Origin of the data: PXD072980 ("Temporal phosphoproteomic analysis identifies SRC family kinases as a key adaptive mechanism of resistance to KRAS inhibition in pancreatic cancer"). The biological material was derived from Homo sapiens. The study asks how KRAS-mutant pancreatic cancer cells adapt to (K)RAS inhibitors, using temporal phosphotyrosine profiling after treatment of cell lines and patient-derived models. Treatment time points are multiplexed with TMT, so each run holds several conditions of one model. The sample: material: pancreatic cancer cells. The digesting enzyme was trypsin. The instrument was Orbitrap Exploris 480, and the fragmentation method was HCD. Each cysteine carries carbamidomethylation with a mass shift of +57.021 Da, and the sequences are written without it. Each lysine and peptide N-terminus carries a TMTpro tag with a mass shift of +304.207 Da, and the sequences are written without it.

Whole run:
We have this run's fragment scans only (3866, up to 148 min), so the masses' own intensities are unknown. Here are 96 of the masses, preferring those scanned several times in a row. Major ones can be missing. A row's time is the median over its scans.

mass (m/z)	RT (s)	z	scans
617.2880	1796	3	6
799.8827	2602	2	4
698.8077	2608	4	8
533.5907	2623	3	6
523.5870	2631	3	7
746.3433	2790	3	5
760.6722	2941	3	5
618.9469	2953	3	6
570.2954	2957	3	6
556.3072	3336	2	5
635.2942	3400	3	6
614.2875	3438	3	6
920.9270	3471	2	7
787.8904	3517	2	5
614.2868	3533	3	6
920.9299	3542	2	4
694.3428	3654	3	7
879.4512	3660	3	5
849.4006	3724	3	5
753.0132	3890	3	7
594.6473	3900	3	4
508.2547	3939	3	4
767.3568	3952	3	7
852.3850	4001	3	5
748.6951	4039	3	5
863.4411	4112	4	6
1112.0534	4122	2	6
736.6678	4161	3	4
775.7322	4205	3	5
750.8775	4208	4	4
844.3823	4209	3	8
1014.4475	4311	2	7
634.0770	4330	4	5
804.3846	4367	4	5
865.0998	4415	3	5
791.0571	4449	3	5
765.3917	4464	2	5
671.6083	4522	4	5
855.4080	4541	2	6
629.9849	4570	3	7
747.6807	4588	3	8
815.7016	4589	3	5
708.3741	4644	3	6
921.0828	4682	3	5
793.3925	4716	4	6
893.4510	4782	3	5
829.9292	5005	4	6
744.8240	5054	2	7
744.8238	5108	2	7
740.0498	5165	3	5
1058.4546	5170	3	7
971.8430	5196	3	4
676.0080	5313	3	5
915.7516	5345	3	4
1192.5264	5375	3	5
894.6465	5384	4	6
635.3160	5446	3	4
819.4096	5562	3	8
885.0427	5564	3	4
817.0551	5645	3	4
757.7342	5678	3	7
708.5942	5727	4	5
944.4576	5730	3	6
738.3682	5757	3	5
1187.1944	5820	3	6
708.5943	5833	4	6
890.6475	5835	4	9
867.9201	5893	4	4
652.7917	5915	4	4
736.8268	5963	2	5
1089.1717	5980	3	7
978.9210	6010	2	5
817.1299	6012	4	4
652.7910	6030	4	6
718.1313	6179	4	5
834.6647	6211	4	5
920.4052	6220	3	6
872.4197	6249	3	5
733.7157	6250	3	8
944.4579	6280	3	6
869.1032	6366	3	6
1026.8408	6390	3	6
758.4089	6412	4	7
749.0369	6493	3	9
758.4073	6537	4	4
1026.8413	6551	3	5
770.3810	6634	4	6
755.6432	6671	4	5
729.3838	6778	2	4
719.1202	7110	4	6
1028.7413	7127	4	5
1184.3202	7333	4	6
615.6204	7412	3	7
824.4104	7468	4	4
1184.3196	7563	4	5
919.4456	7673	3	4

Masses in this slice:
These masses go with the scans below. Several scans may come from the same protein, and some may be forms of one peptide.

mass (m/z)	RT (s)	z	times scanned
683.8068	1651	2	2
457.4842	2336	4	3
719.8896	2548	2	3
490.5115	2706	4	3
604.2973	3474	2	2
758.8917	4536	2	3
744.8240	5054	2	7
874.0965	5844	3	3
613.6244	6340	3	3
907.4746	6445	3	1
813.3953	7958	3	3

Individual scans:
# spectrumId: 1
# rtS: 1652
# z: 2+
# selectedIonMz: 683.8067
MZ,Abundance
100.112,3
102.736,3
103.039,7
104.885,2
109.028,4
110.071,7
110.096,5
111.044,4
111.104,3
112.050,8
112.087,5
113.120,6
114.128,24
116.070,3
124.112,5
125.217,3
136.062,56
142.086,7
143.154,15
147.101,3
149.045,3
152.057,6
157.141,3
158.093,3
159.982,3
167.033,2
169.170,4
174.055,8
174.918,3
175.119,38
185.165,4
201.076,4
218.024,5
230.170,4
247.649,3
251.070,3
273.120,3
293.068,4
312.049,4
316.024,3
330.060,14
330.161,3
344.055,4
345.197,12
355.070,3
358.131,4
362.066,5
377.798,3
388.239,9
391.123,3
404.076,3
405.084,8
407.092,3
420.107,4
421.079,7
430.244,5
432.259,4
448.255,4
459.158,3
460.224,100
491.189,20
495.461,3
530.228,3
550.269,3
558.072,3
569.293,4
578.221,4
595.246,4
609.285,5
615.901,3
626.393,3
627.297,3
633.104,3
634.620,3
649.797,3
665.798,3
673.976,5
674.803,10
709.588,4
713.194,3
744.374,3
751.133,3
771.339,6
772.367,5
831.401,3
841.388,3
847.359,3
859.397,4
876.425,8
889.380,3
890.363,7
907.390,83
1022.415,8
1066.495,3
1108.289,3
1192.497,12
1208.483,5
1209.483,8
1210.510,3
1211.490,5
Likeliest peptide: unknown

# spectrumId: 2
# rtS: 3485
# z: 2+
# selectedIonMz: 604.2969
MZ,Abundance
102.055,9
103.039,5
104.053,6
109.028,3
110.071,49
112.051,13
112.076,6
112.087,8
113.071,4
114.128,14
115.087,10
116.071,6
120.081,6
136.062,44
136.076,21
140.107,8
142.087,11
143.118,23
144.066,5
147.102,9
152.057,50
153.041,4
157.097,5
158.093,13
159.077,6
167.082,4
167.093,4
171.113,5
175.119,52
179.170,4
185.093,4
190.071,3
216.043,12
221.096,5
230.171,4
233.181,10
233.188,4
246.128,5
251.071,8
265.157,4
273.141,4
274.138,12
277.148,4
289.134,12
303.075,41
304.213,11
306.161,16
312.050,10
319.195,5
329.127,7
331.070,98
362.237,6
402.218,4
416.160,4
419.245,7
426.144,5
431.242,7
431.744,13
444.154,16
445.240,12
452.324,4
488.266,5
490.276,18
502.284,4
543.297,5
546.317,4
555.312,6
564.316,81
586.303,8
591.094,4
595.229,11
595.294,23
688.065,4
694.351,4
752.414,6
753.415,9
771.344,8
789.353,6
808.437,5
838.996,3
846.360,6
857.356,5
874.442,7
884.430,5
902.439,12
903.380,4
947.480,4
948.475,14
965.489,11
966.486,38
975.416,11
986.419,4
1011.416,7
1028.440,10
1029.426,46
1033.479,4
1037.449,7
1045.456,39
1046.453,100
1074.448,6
Likeliest peptide: GY[+79.9663]PSLMR
Confidence in the match: 95%
Other contenders: none
Protein: Tripartite motif-containing protein 29 (TRIM29, Q14134)
Marked peaks: 104.053 = immonium M | 112.087 = immonium R-NH3 | 136.076 = immonium Y | 158.093 = y1-NH3 | 175.119 = y1 | 216.043 = immonium Y(ph) | 289.134 = y2-NH3 | 306.161 = y2 | 362.237 = b1 | 402.218 = y3-NH3 | 419.245 = y3 | 488.266 = y4-H2O | 555.312 = precursor-H3PO4^2+ | 586.303 = y5-NH3 | 595.294 = precursor-H2O^2+ | 771.344 = b4-H2O | 789.353 = b4 | 846.360 = y6 | 874.442 = a5 | 884.430 = b5-H2O | 902.439 = b5 | 1033.479 = b6

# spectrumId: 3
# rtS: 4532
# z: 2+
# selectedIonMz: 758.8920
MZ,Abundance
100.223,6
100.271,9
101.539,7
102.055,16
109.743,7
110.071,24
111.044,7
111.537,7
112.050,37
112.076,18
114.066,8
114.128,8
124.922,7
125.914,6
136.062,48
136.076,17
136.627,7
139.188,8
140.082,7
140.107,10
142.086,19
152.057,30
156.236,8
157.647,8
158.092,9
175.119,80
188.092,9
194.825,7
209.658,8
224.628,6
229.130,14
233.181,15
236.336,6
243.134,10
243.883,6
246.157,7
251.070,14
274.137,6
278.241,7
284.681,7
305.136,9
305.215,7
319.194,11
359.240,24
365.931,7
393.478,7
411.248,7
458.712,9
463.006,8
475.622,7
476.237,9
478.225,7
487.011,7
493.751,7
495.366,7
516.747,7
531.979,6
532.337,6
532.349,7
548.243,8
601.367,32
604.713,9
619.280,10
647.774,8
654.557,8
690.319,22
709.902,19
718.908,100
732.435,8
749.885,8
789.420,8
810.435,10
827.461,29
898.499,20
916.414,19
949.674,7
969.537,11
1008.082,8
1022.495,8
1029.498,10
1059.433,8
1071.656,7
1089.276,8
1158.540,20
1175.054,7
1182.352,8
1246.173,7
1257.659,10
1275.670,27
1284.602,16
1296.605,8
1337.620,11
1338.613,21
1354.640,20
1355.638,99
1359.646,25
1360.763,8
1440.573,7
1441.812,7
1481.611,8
Likeliest peptide: Y[+79.9663]AAPELEIAR
Confidence in the match: 99%
Other contenders: none
Protein: Serine incorporator 5 (SERINC5, Q86VE9)
Marked peaks: 102.055 = immonium E | 136.076 = immonium Y | 158.092 = y1-NH3 | 175.119 = y1 | 229.130 = y2-NH3 | 246.157 = y2 | 305.215 = whole tag | 359.240 = y3 | 548.243 = b1 | 601.367 = y5 | 619.280 = b2 | 690.319 = b3 | 709.902 = precursor-H3PO4^2+ | 749.885 = precursor-H2O^2+ | 810.435 = y7-NH3 | 827.461 = y7 | 898.499 = y8 | 916.414 = b5 | 969.537 = y9 | 1029.498 = b6 | 1158.540 = b7

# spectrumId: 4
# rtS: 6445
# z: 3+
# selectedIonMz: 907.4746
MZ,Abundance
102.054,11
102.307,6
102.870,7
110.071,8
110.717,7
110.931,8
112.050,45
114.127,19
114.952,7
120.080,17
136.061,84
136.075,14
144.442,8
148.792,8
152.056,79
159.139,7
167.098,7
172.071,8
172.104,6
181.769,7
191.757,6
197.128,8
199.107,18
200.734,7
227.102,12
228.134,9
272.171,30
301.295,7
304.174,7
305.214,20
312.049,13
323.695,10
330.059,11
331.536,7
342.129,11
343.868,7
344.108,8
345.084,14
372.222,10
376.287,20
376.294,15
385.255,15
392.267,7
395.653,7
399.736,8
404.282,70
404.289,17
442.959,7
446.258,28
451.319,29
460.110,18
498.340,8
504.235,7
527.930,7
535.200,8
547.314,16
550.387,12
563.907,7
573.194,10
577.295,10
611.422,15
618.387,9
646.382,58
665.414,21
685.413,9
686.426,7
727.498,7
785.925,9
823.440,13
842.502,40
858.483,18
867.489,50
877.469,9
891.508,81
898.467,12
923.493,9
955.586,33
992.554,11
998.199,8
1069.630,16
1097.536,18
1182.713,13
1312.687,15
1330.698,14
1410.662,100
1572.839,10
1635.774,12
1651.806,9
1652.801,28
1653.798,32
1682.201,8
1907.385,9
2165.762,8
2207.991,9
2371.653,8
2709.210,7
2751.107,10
Likeliest peptide: QNVPVINITY[+79.9663]DSTPEDVK
Confidence in the match: 90%
Other contenders: none
Protein: Epidermal growth factor receptor kinase substrate 8 (EPS8, Q12929)
Marked peaks: 102.054 = immonium E | 136.075 = immonium Y | 305.214 = whole tag | 342.129 = internal-PED | 446.258 = y5^2+ | 451.319 = y1 | 460.110 = internal-TY[+79.9663]D | 547.314 = b2 | 550.387 = y2 | 573.194 = internal-ITY[+79.9663]D | 618.387 = a3 | 646.382 = b3 | 665.414 = y3 | 842.502 = b5 | 891.508 = y5 | 955.586 = b6 | 992.554 = y6 | 1069.630 = b7 | 1182.713 = b8

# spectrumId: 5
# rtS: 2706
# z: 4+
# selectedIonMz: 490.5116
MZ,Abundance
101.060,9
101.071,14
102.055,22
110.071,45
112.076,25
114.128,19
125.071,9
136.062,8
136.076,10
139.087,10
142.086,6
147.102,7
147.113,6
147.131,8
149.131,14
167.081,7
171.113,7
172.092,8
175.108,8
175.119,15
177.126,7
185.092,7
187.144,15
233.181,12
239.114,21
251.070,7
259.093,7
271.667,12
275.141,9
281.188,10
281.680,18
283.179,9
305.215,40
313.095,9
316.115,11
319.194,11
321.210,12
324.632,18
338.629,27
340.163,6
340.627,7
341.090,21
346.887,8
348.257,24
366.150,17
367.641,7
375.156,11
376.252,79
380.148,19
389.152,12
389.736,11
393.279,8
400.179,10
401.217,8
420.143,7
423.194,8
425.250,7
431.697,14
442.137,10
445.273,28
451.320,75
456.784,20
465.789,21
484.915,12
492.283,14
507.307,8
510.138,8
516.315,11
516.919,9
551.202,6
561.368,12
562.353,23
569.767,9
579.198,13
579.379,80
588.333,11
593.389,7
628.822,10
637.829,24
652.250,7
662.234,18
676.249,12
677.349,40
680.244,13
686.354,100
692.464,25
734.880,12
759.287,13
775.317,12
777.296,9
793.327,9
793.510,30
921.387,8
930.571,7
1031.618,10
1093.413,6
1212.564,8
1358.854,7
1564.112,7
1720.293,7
Likeliest peptide: ADPPY[+79.9663]THTIQK
Confidence in the match: 99%
Other contenders: none
Protein: Epidermal growth factor receptor kinase substrate 8 (EPS8, Q12929)
Marked peaks: 101.071 = immonium Q | 110.071 = immonium H | 136.076 = immonium Y | 239.114 = internal-TH | 281.680 = y2-NH3^2+ | 305.215 = whole tag | 313.095 = internal-PY[+79.9663]-CO | 340.163 = internal-THT | 341.090 = internal-PY[+79.9663] | 348.257 = a1 | 376.252 = b1 | 442.137 = internal-PY[+79.9663]T | 451.320 = y1 | 456.784 = y5-H2O^2+ | 465.789 = y5^2+ | 507.307 = y6-H2O^2+ | 516.315 = y6^2+ | 561.368 = y2-H2O | 562.353 = y2-NH3 | 579.198 = internal-PY[+79.9663]TH | 579.379 = y2 | 588.333 = b3 | 628.822 = y7-H2O^2+ | 637.829 = y7^2+ | 676.249 = internal-PPY[+79.9663]TH | 677.349 = y8-H2O^2+ | 680.244 = internal-PY[+79.9663]THT | 686.354 = y8^2+ | 692.464 = y3 | 734.880 = y9^2+ | 777.296 = internal-PPY[+79.9663]THT | 793.327 = internal-PY[+79.9663]THTI | 793.510 = y4 | 930.571 = y5 | 1031.618 = y6

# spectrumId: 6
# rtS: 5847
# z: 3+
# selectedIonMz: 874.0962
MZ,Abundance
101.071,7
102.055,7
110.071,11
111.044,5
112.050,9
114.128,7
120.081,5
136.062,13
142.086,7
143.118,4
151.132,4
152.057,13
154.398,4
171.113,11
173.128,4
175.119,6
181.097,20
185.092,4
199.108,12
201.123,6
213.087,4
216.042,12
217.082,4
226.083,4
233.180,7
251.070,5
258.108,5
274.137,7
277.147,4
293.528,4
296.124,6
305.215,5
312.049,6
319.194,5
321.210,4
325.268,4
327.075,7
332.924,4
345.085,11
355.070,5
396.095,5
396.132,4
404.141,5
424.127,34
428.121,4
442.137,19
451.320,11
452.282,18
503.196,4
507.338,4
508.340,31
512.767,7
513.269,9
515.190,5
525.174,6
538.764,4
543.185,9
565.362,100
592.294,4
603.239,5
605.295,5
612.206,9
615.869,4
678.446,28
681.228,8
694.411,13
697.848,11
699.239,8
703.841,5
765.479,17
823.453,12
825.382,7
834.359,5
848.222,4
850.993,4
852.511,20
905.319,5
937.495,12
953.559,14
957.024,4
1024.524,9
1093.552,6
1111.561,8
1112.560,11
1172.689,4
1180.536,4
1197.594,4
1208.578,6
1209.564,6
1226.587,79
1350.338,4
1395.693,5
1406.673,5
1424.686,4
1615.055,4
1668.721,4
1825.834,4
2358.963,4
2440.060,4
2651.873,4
Likeliest peptide: FLEENSSDPTY[+79.9663]TSSLGGK
Confidence in the match: 90%
Other contenders: FLEENSSDPT[+79.9663]YTSSLGGK 5%
These differ only in where the modification sits.
Protein: Ephrin type-B receptor 4 (EPHB4, P54760)
Marked peaks for the leading candidate: 102.055 = immonium E | 120.081 = immonium F | 143.118 = internal-LG-CO | 171.113 = internal-LG | 173.128 = internal-SL-CO | 181.097 = internal-PT-H2O | 185.092 = internal-DP-CO | 199.108 = internal-PT | 201.123 = internal-SL | 213.087 = internal-DP | 216.042 = immonium Y(ph) | 305.215 = whole tag | 327.075 = internal-TY[+79.9663]-H2O | 345.085 = internal-TY[+79.9663] | 404.141 = internal-NSSD | 424.127 = internal-PTY[+79.9663]-H2O | 442.137 = internal-PTY[+79.9663] | 451.320 = y1 | 452.282 = b1 | 508.340 = y2 | 543.185 = internal-PTY[+79.9663]T | 565.362 = b2 | 678.446 = y4 | 694.411 = b3 | 697.848 = y10^2+ | 765.479 = y5 | 823.453 = b4 | 852.511 = y6 | 937.495 = b5 | 953.559 = y7 | 1024.524 = b6 | 1093.552 = b7-H2O | 1111.561 = b7 | 1208.578 = b8-H2O | 1209.564 = b8-NH3 | 1226.587 = b8 | 1406.673 = b10-H2O | 1424.686 = b10

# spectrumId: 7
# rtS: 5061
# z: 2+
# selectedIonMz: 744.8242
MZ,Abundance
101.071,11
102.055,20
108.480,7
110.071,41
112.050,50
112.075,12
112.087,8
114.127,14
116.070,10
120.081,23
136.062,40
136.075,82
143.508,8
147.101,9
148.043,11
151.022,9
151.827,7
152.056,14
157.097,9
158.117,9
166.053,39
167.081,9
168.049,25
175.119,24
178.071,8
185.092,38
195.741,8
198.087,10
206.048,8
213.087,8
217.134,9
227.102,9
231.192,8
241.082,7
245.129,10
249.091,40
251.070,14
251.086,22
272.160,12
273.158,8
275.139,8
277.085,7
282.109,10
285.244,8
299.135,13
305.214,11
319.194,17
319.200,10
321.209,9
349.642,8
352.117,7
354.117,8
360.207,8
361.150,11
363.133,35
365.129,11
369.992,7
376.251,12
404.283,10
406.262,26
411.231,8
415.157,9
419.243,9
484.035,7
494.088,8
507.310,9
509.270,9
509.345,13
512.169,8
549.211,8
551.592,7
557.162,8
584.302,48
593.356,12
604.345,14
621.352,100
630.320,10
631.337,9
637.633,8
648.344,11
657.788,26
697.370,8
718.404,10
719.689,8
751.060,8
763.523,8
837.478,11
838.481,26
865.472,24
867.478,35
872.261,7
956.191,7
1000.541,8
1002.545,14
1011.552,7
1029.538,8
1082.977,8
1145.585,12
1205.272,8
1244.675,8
Likeliest peptide: TTNPFYNT[+79.9663]M[+15.9949]
Confidence in the match: 95%
Other contenders: TTNPFY[+79.9663]NTM[+15.9949] 5%
These differ only in where the modification sits.
Protein: Protein phosphatase Slingshot homolog 2 (SSH2, Q76I76)
Marked peaks for the leading candidate: 102.055 = y1-CH4SO | 120.081 = immonium F | 136.075 = immonium Y | 148.043 = y1-H2O | 166.053 = y1 | 249.091 = y2-H3PO4 | 305.214 = whole tag | 363.133 = y3-H3PO4 | 406.262 = b1 | 507.310 = b2 | 593.356 = a3 | 621.352 = b3 | 718.404 = b4 | 837.478 = a5 | 865.472 = b5

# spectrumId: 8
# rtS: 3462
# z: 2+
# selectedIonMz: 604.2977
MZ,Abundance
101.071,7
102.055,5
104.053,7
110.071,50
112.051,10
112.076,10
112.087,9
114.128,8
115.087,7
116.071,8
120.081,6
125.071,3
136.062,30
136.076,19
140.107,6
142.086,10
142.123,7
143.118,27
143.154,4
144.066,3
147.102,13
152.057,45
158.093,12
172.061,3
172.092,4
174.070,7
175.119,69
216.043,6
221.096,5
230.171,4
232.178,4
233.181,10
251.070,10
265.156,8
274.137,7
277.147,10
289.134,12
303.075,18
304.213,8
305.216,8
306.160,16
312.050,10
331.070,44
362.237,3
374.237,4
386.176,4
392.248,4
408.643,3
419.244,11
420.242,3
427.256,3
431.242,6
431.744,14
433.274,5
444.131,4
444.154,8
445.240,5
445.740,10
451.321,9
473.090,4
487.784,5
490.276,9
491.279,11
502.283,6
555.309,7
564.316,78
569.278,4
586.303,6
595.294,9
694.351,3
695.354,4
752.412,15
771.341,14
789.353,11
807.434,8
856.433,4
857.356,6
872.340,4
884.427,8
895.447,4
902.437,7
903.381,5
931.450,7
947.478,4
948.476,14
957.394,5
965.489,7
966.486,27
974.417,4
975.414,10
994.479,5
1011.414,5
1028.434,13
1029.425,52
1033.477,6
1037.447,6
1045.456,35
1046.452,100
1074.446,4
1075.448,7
Same precursor as scan 2 and at about the same time. Recurring here: that scan's b1, b4, b5, b6, y1, y2 and y3.
Likeliest peptide: GY[+79.9663]PSLMR
Confidence in the match: 95%
Other contenders: none
Protein: Tripartite motif-containing protein 29 (TRIM29, Q14134)
Marked peaks: 104.053 = immonium M | 112.087 = immonium R-NH3 | 136.076 = immonium Y | 158.093 = y1-NH3 | 175.119 = y1 | 216.043 = immonium Y(ph) | 289.134 = y2-NH3 | 305.216 = whole tag | 306.160 = y2 | 362.237 = b1 | 419.244 = y3 | 555.309 = precursor-H3PO4^2+ | 586.303 = y5-NH3 | 595.294 = precursor-H2O^2+ | 771.341 = b4-H2O | 789.353 = b4 | 884.427 = b5-H2O | 902.437 = b5 | 1033.477 = b6

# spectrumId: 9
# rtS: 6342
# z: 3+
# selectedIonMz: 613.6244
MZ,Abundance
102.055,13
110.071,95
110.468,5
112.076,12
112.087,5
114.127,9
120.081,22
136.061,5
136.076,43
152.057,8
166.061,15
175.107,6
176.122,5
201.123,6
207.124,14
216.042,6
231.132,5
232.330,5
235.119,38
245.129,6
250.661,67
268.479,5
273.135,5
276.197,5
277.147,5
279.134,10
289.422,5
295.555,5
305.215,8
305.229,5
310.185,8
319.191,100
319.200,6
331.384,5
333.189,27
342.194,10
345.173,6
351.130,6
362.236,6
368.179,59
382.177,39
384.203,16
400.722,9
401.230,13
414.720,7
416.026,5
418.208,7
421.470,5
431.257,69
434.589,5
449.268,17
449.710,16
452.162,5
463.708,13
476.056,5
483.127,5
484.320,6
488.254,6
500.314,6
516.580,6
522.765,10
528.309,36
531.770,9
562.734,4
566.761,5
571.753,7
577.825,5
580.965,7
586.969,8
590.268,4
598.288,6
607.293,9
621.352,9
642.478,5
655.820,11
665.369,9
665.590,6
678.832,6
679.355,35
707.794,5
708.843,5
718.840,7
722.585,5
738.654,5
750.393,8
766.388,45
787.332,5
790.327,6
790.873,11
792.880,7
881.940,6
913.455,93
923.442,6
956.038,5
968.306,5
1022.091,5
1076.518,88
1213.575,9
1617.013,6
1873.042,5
Likeliest peptide: GS[+79.9663]PHYFSPFRPY
Confidence in the match: 99%
Other contenders: none
Protein: Serine/arginine-rich splicing factor 9 (SRSF9, Q13242)
Marked peaks: 110.071 = immonium H | 112.087 = immonium R-NH3 | 120.081 = immonium F | 136.076 = immonium Y | 207.124 = internal-PH-CO | 235.119 = internal-PH | 245.129 = internal-PF | 279.134 = y2 | 305.215 = whole tag | 333.189 = b4-H3PO4^2+ | 362.236 = b1 | 382.177 = b4^2+ | 401.230 = internal-PFR | 414.720 = b5-H3PO4^2+ | 418.208 = y3-NH3 | 431.257 = b2-H3PO4 | 463.708 = b5^2+ | 488.254 = b6-H3PO4^2+ | 528.309 = b3-H3PO4 | 531.770 = b7-H3PO4^2+ | 571.753 = b7-H2O^2+ | 580.965 = precursor-H3PO4^3+ | 598.288 = a3 | 607.293 = y9^2+ | 655.820 = y10^2+ | 665.369 = b4-H3PO4 | 679.355 = y5 | 766.388 = y6 | 913.455 = y7 | 1076.518 = y8 | 1213.575 = y9

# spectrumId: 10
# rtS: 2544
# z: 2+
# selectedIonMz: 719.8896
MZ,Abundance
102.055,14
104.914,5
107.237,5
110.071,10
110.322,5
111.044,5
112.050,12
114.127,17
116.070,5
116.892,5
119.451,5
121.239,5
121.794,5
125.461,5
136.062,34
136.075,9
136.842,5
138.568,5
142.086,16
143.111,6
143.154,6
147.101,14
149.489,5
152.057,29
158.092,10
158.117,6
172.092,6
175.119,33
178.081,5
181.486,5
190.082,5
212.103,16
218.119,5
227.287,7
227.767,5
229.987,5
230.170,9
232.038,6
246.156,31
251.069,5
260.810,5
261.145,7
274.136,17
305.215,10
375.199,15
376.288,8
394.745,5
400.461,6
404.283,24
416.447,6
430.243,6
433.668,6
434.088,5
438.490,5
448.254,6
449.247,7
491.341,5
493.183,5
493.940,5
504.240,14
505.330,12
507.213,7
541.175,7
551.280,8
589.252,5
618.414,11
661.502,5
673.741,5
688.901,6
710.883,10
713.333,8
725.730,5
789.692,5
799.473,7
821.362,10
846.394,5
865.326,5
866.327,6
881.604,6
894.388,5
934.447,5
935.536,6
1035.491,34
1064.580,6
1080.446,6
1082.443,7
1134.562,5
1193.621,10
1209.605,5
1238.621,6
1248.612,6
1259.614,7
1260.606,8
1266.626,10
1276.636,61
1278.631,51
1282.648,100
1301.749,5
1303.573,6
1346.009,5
Likeliest peptide: VTLTSEEEAR
Confidence in the match: 99%
Other contenders: none
Protein: L-lactate dehydrogenase A chain (LDHA, P00338)
Marked peaks: 102.055 = immonium E | 158.092 = y1-NH3 | 175.119 = y1 | 246.156 = y2 | 305.215 = whole tag | 375.199 = y3 | 376.288 = a1 | 404.283 = b1 | 504.240 = y4 | 505.330 = b2 | 618.414 = b3 | 710.883 = precursor-H2O^2+ | 821.362 = y7 | 934.447 = y8 | 935.536 = b6 | 1035.491 = y9 | 1064.580 = b7 | 1193.621 = b8

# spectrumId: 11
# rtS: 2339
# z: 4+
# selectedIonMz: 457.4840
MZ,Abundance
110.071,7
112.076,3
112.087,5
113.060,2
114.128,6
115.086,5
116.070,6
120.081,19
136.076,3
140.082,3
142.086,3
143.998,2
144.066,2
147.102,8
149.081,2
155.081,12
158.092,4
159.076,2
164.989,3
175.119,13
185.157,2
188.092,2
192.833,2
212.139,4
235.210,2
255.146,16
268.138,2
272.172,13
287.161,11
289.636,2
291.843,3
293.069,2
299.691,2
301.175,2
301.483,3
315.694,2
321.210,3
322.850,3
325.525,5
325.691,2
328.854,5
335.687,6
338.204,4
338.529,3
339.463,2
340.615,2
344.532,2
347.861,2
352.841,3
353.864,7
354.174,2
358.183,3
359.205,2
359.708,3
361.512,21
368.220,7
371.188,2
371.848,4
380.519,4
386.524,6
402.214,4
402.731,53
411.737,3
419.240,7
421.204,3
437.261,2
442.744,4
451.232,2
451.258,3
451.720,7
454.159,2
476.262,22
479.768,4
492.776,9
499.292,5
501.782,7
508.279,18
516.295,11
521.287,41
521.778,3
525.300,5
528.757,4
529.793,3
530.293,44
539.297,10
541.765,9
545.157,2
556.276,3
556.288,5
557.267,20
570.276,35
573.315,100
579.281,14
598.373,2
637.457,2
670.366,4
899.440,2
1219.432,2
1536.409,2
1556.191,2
Likeliest peptide: HRHS[+79.9663]PTGPPGFPR
Confidence in the match: 99%
Other contenders: none
Protein: RNA-binding protein 10 (RBM10, P98175)
Marked peaks: 110.071 = immonium H | 112.087 = immonium R-NH3 | 120.081 = immonium F | 155.081 = internal-GP | 158.092 = y1-NH3 | 159.076 = internal-TG | 175.119 = y1 | 255.146 = y2-NH3 | 272.172 = y2 | 287.161 = y5^2+ | 299.691 = b2^2+ | 301.483 = b4^3+ | 335.687 = y6^2+ | 359.708 = b3-NH3^2+ | 368.220 = b3^2+ | 386.524 = b7^3+ | 402.214 = y3-NH3 | 402.731 = b4-H3PO4^2+ | 419.240 = y3 | 451.258 = b5-H3PO4^2+ | 451.720 = b4^2+ | 476.262 = y4 | 501.782 = b6-H3PO4^2+ | 530.293 = b7-H3PO4^2+ | 541.765 = b6-H2O^2+ | 556.288 = y5-NH3 | 570.276 = b7-H2O^2+ | 573.315 = y5 | 579.281 = b7^2+ | 598.373 = b2 | 670.366 = y6

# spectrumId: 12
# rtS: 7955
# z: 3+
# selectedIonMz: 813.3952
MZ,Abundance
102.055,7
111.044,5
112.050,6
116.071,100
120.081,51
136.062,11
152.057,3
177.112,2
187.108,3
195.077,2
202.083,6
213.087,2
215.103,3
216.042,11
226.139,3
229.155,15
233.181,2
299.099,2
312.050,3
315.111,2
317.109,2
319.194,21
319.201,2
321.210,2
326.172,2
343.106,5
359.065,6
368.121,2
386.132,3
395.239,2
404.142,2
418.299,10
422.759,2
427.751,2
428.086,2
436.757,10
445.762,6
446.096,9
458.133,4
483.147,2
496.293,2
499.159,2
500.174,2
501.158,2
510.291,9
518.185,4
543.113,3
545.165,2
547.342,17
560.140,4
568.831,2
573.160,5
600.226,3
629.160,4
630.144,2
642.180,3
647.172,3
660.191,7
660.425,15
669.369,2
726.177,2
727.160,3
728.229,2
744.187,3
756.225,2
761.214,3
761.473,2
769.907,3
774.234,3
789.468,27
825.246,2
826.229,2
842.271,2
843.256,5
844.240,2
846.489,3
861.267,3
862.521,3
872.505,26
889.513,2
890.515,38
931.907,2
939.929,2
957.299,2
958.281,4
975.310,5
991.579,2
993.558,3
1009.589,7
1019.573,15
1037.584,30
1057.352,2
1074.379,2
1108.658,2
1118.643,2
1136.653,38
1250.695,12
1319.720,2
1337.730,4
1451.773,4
Likeliest peptide: LELETFVNSNSDY[+79.9663]VDVLP
Confidence in the match: 98%
Other contenders: none
Protein: SH2 domain-containing protein 1B (SH2D1B, O14796)
Marked peaks: 102.055 = immonium E | 116.071 = y1 | 120.081 = immonium F | 187.108 = internal-VD-CO | 202.083 = internal-NS | 215.103 = internal-VD | 216.042 = immonium Y(ph) | 229.155 = y2 | 299.099 = internal-NSD-H2O | 315.111 = internal-Y[+79.9663]V-CO | 317.109 = internal-NSD | 343.106 = internal-Y[+79.9663]V | 359.065 = internal-DY[+79.9663] | 404.142 = internal-SNSD | 418.299 = b1 | 428.086 = internal-SDY[+79.9663]-H2O | 446.096 = internal-SDY[+79.9663] | 458.133 = internal-DY[+79.9663]V | 545.165 = internal-SDY[+79.9663]V | 547.342 = b2 | 560.140 = internal-NSDY[+79.9663] | 573.160 = internal-DY[+79.9663]VD | 660.425 = b3 | 761.473 = a4 | 789.468 = b4 | 862.521 = a5 | 872.505 = b5-H2O | 890.515 = b5 | 1009.589 = a6 | 1019.573 = b6-H2O | 1037.584 = b6 | 1108.658 = a7 | 1118.643 = b7-H2O | 1136.653 = b7 | 1250.695 = b8 | 1319.720 = b9-H2O | 1337.730 = b9 | 1451.773 = b10

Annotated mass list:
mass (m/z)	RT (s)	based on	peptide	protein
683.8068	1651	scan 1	not assigned	-
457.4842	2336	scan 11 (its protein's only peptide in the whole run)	HRHS[+79.9663]PTGPPGFPR	RBM10 (rests on one peptide)
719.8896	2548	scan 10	VTLTSEEEAR	LDHA
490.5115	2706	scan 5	ADPPY[+79.9663]THTIQK	EPS8
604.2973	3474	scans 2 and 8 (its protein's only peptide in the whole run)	GY[+79.9663]PSLMR	TRIM29 (rests on one peptide)
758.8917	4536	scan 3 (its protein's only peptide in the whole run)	Y[+79.9663]AAPELEIAR	SERINC5 (rests on one peptide)
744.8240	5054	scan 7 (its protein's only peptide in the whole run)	TTNPFYNT[+79.9663]M[+15.9949] (site uncertain)	SSH2 (rests on one peptide)
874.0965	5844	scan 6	FLEENSSDPTY[+79.9663]TSSLGGK (site uncertain)	EPHB4
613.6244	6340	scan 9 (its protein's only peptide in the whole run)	GS[+79.9663]PHYFSPFRPY	SRSF9 (rests on one peptide)
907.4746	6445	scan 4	QNVPVINITY[+79.9663]DSTPEDVK	EPS8
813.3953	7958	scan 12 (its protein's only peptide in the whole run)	LELETFVNSNSDY[+79.9663]VDVLP	SH2D1B (rests on one peptide)

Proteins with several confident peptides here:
- Scans 4 and 5: 2 peptides of Epidermal growth factor receptor kinase substrate 8 (EPS8, Q12929). These scans cover residues 598-608 and 714-731 of its 822 residues.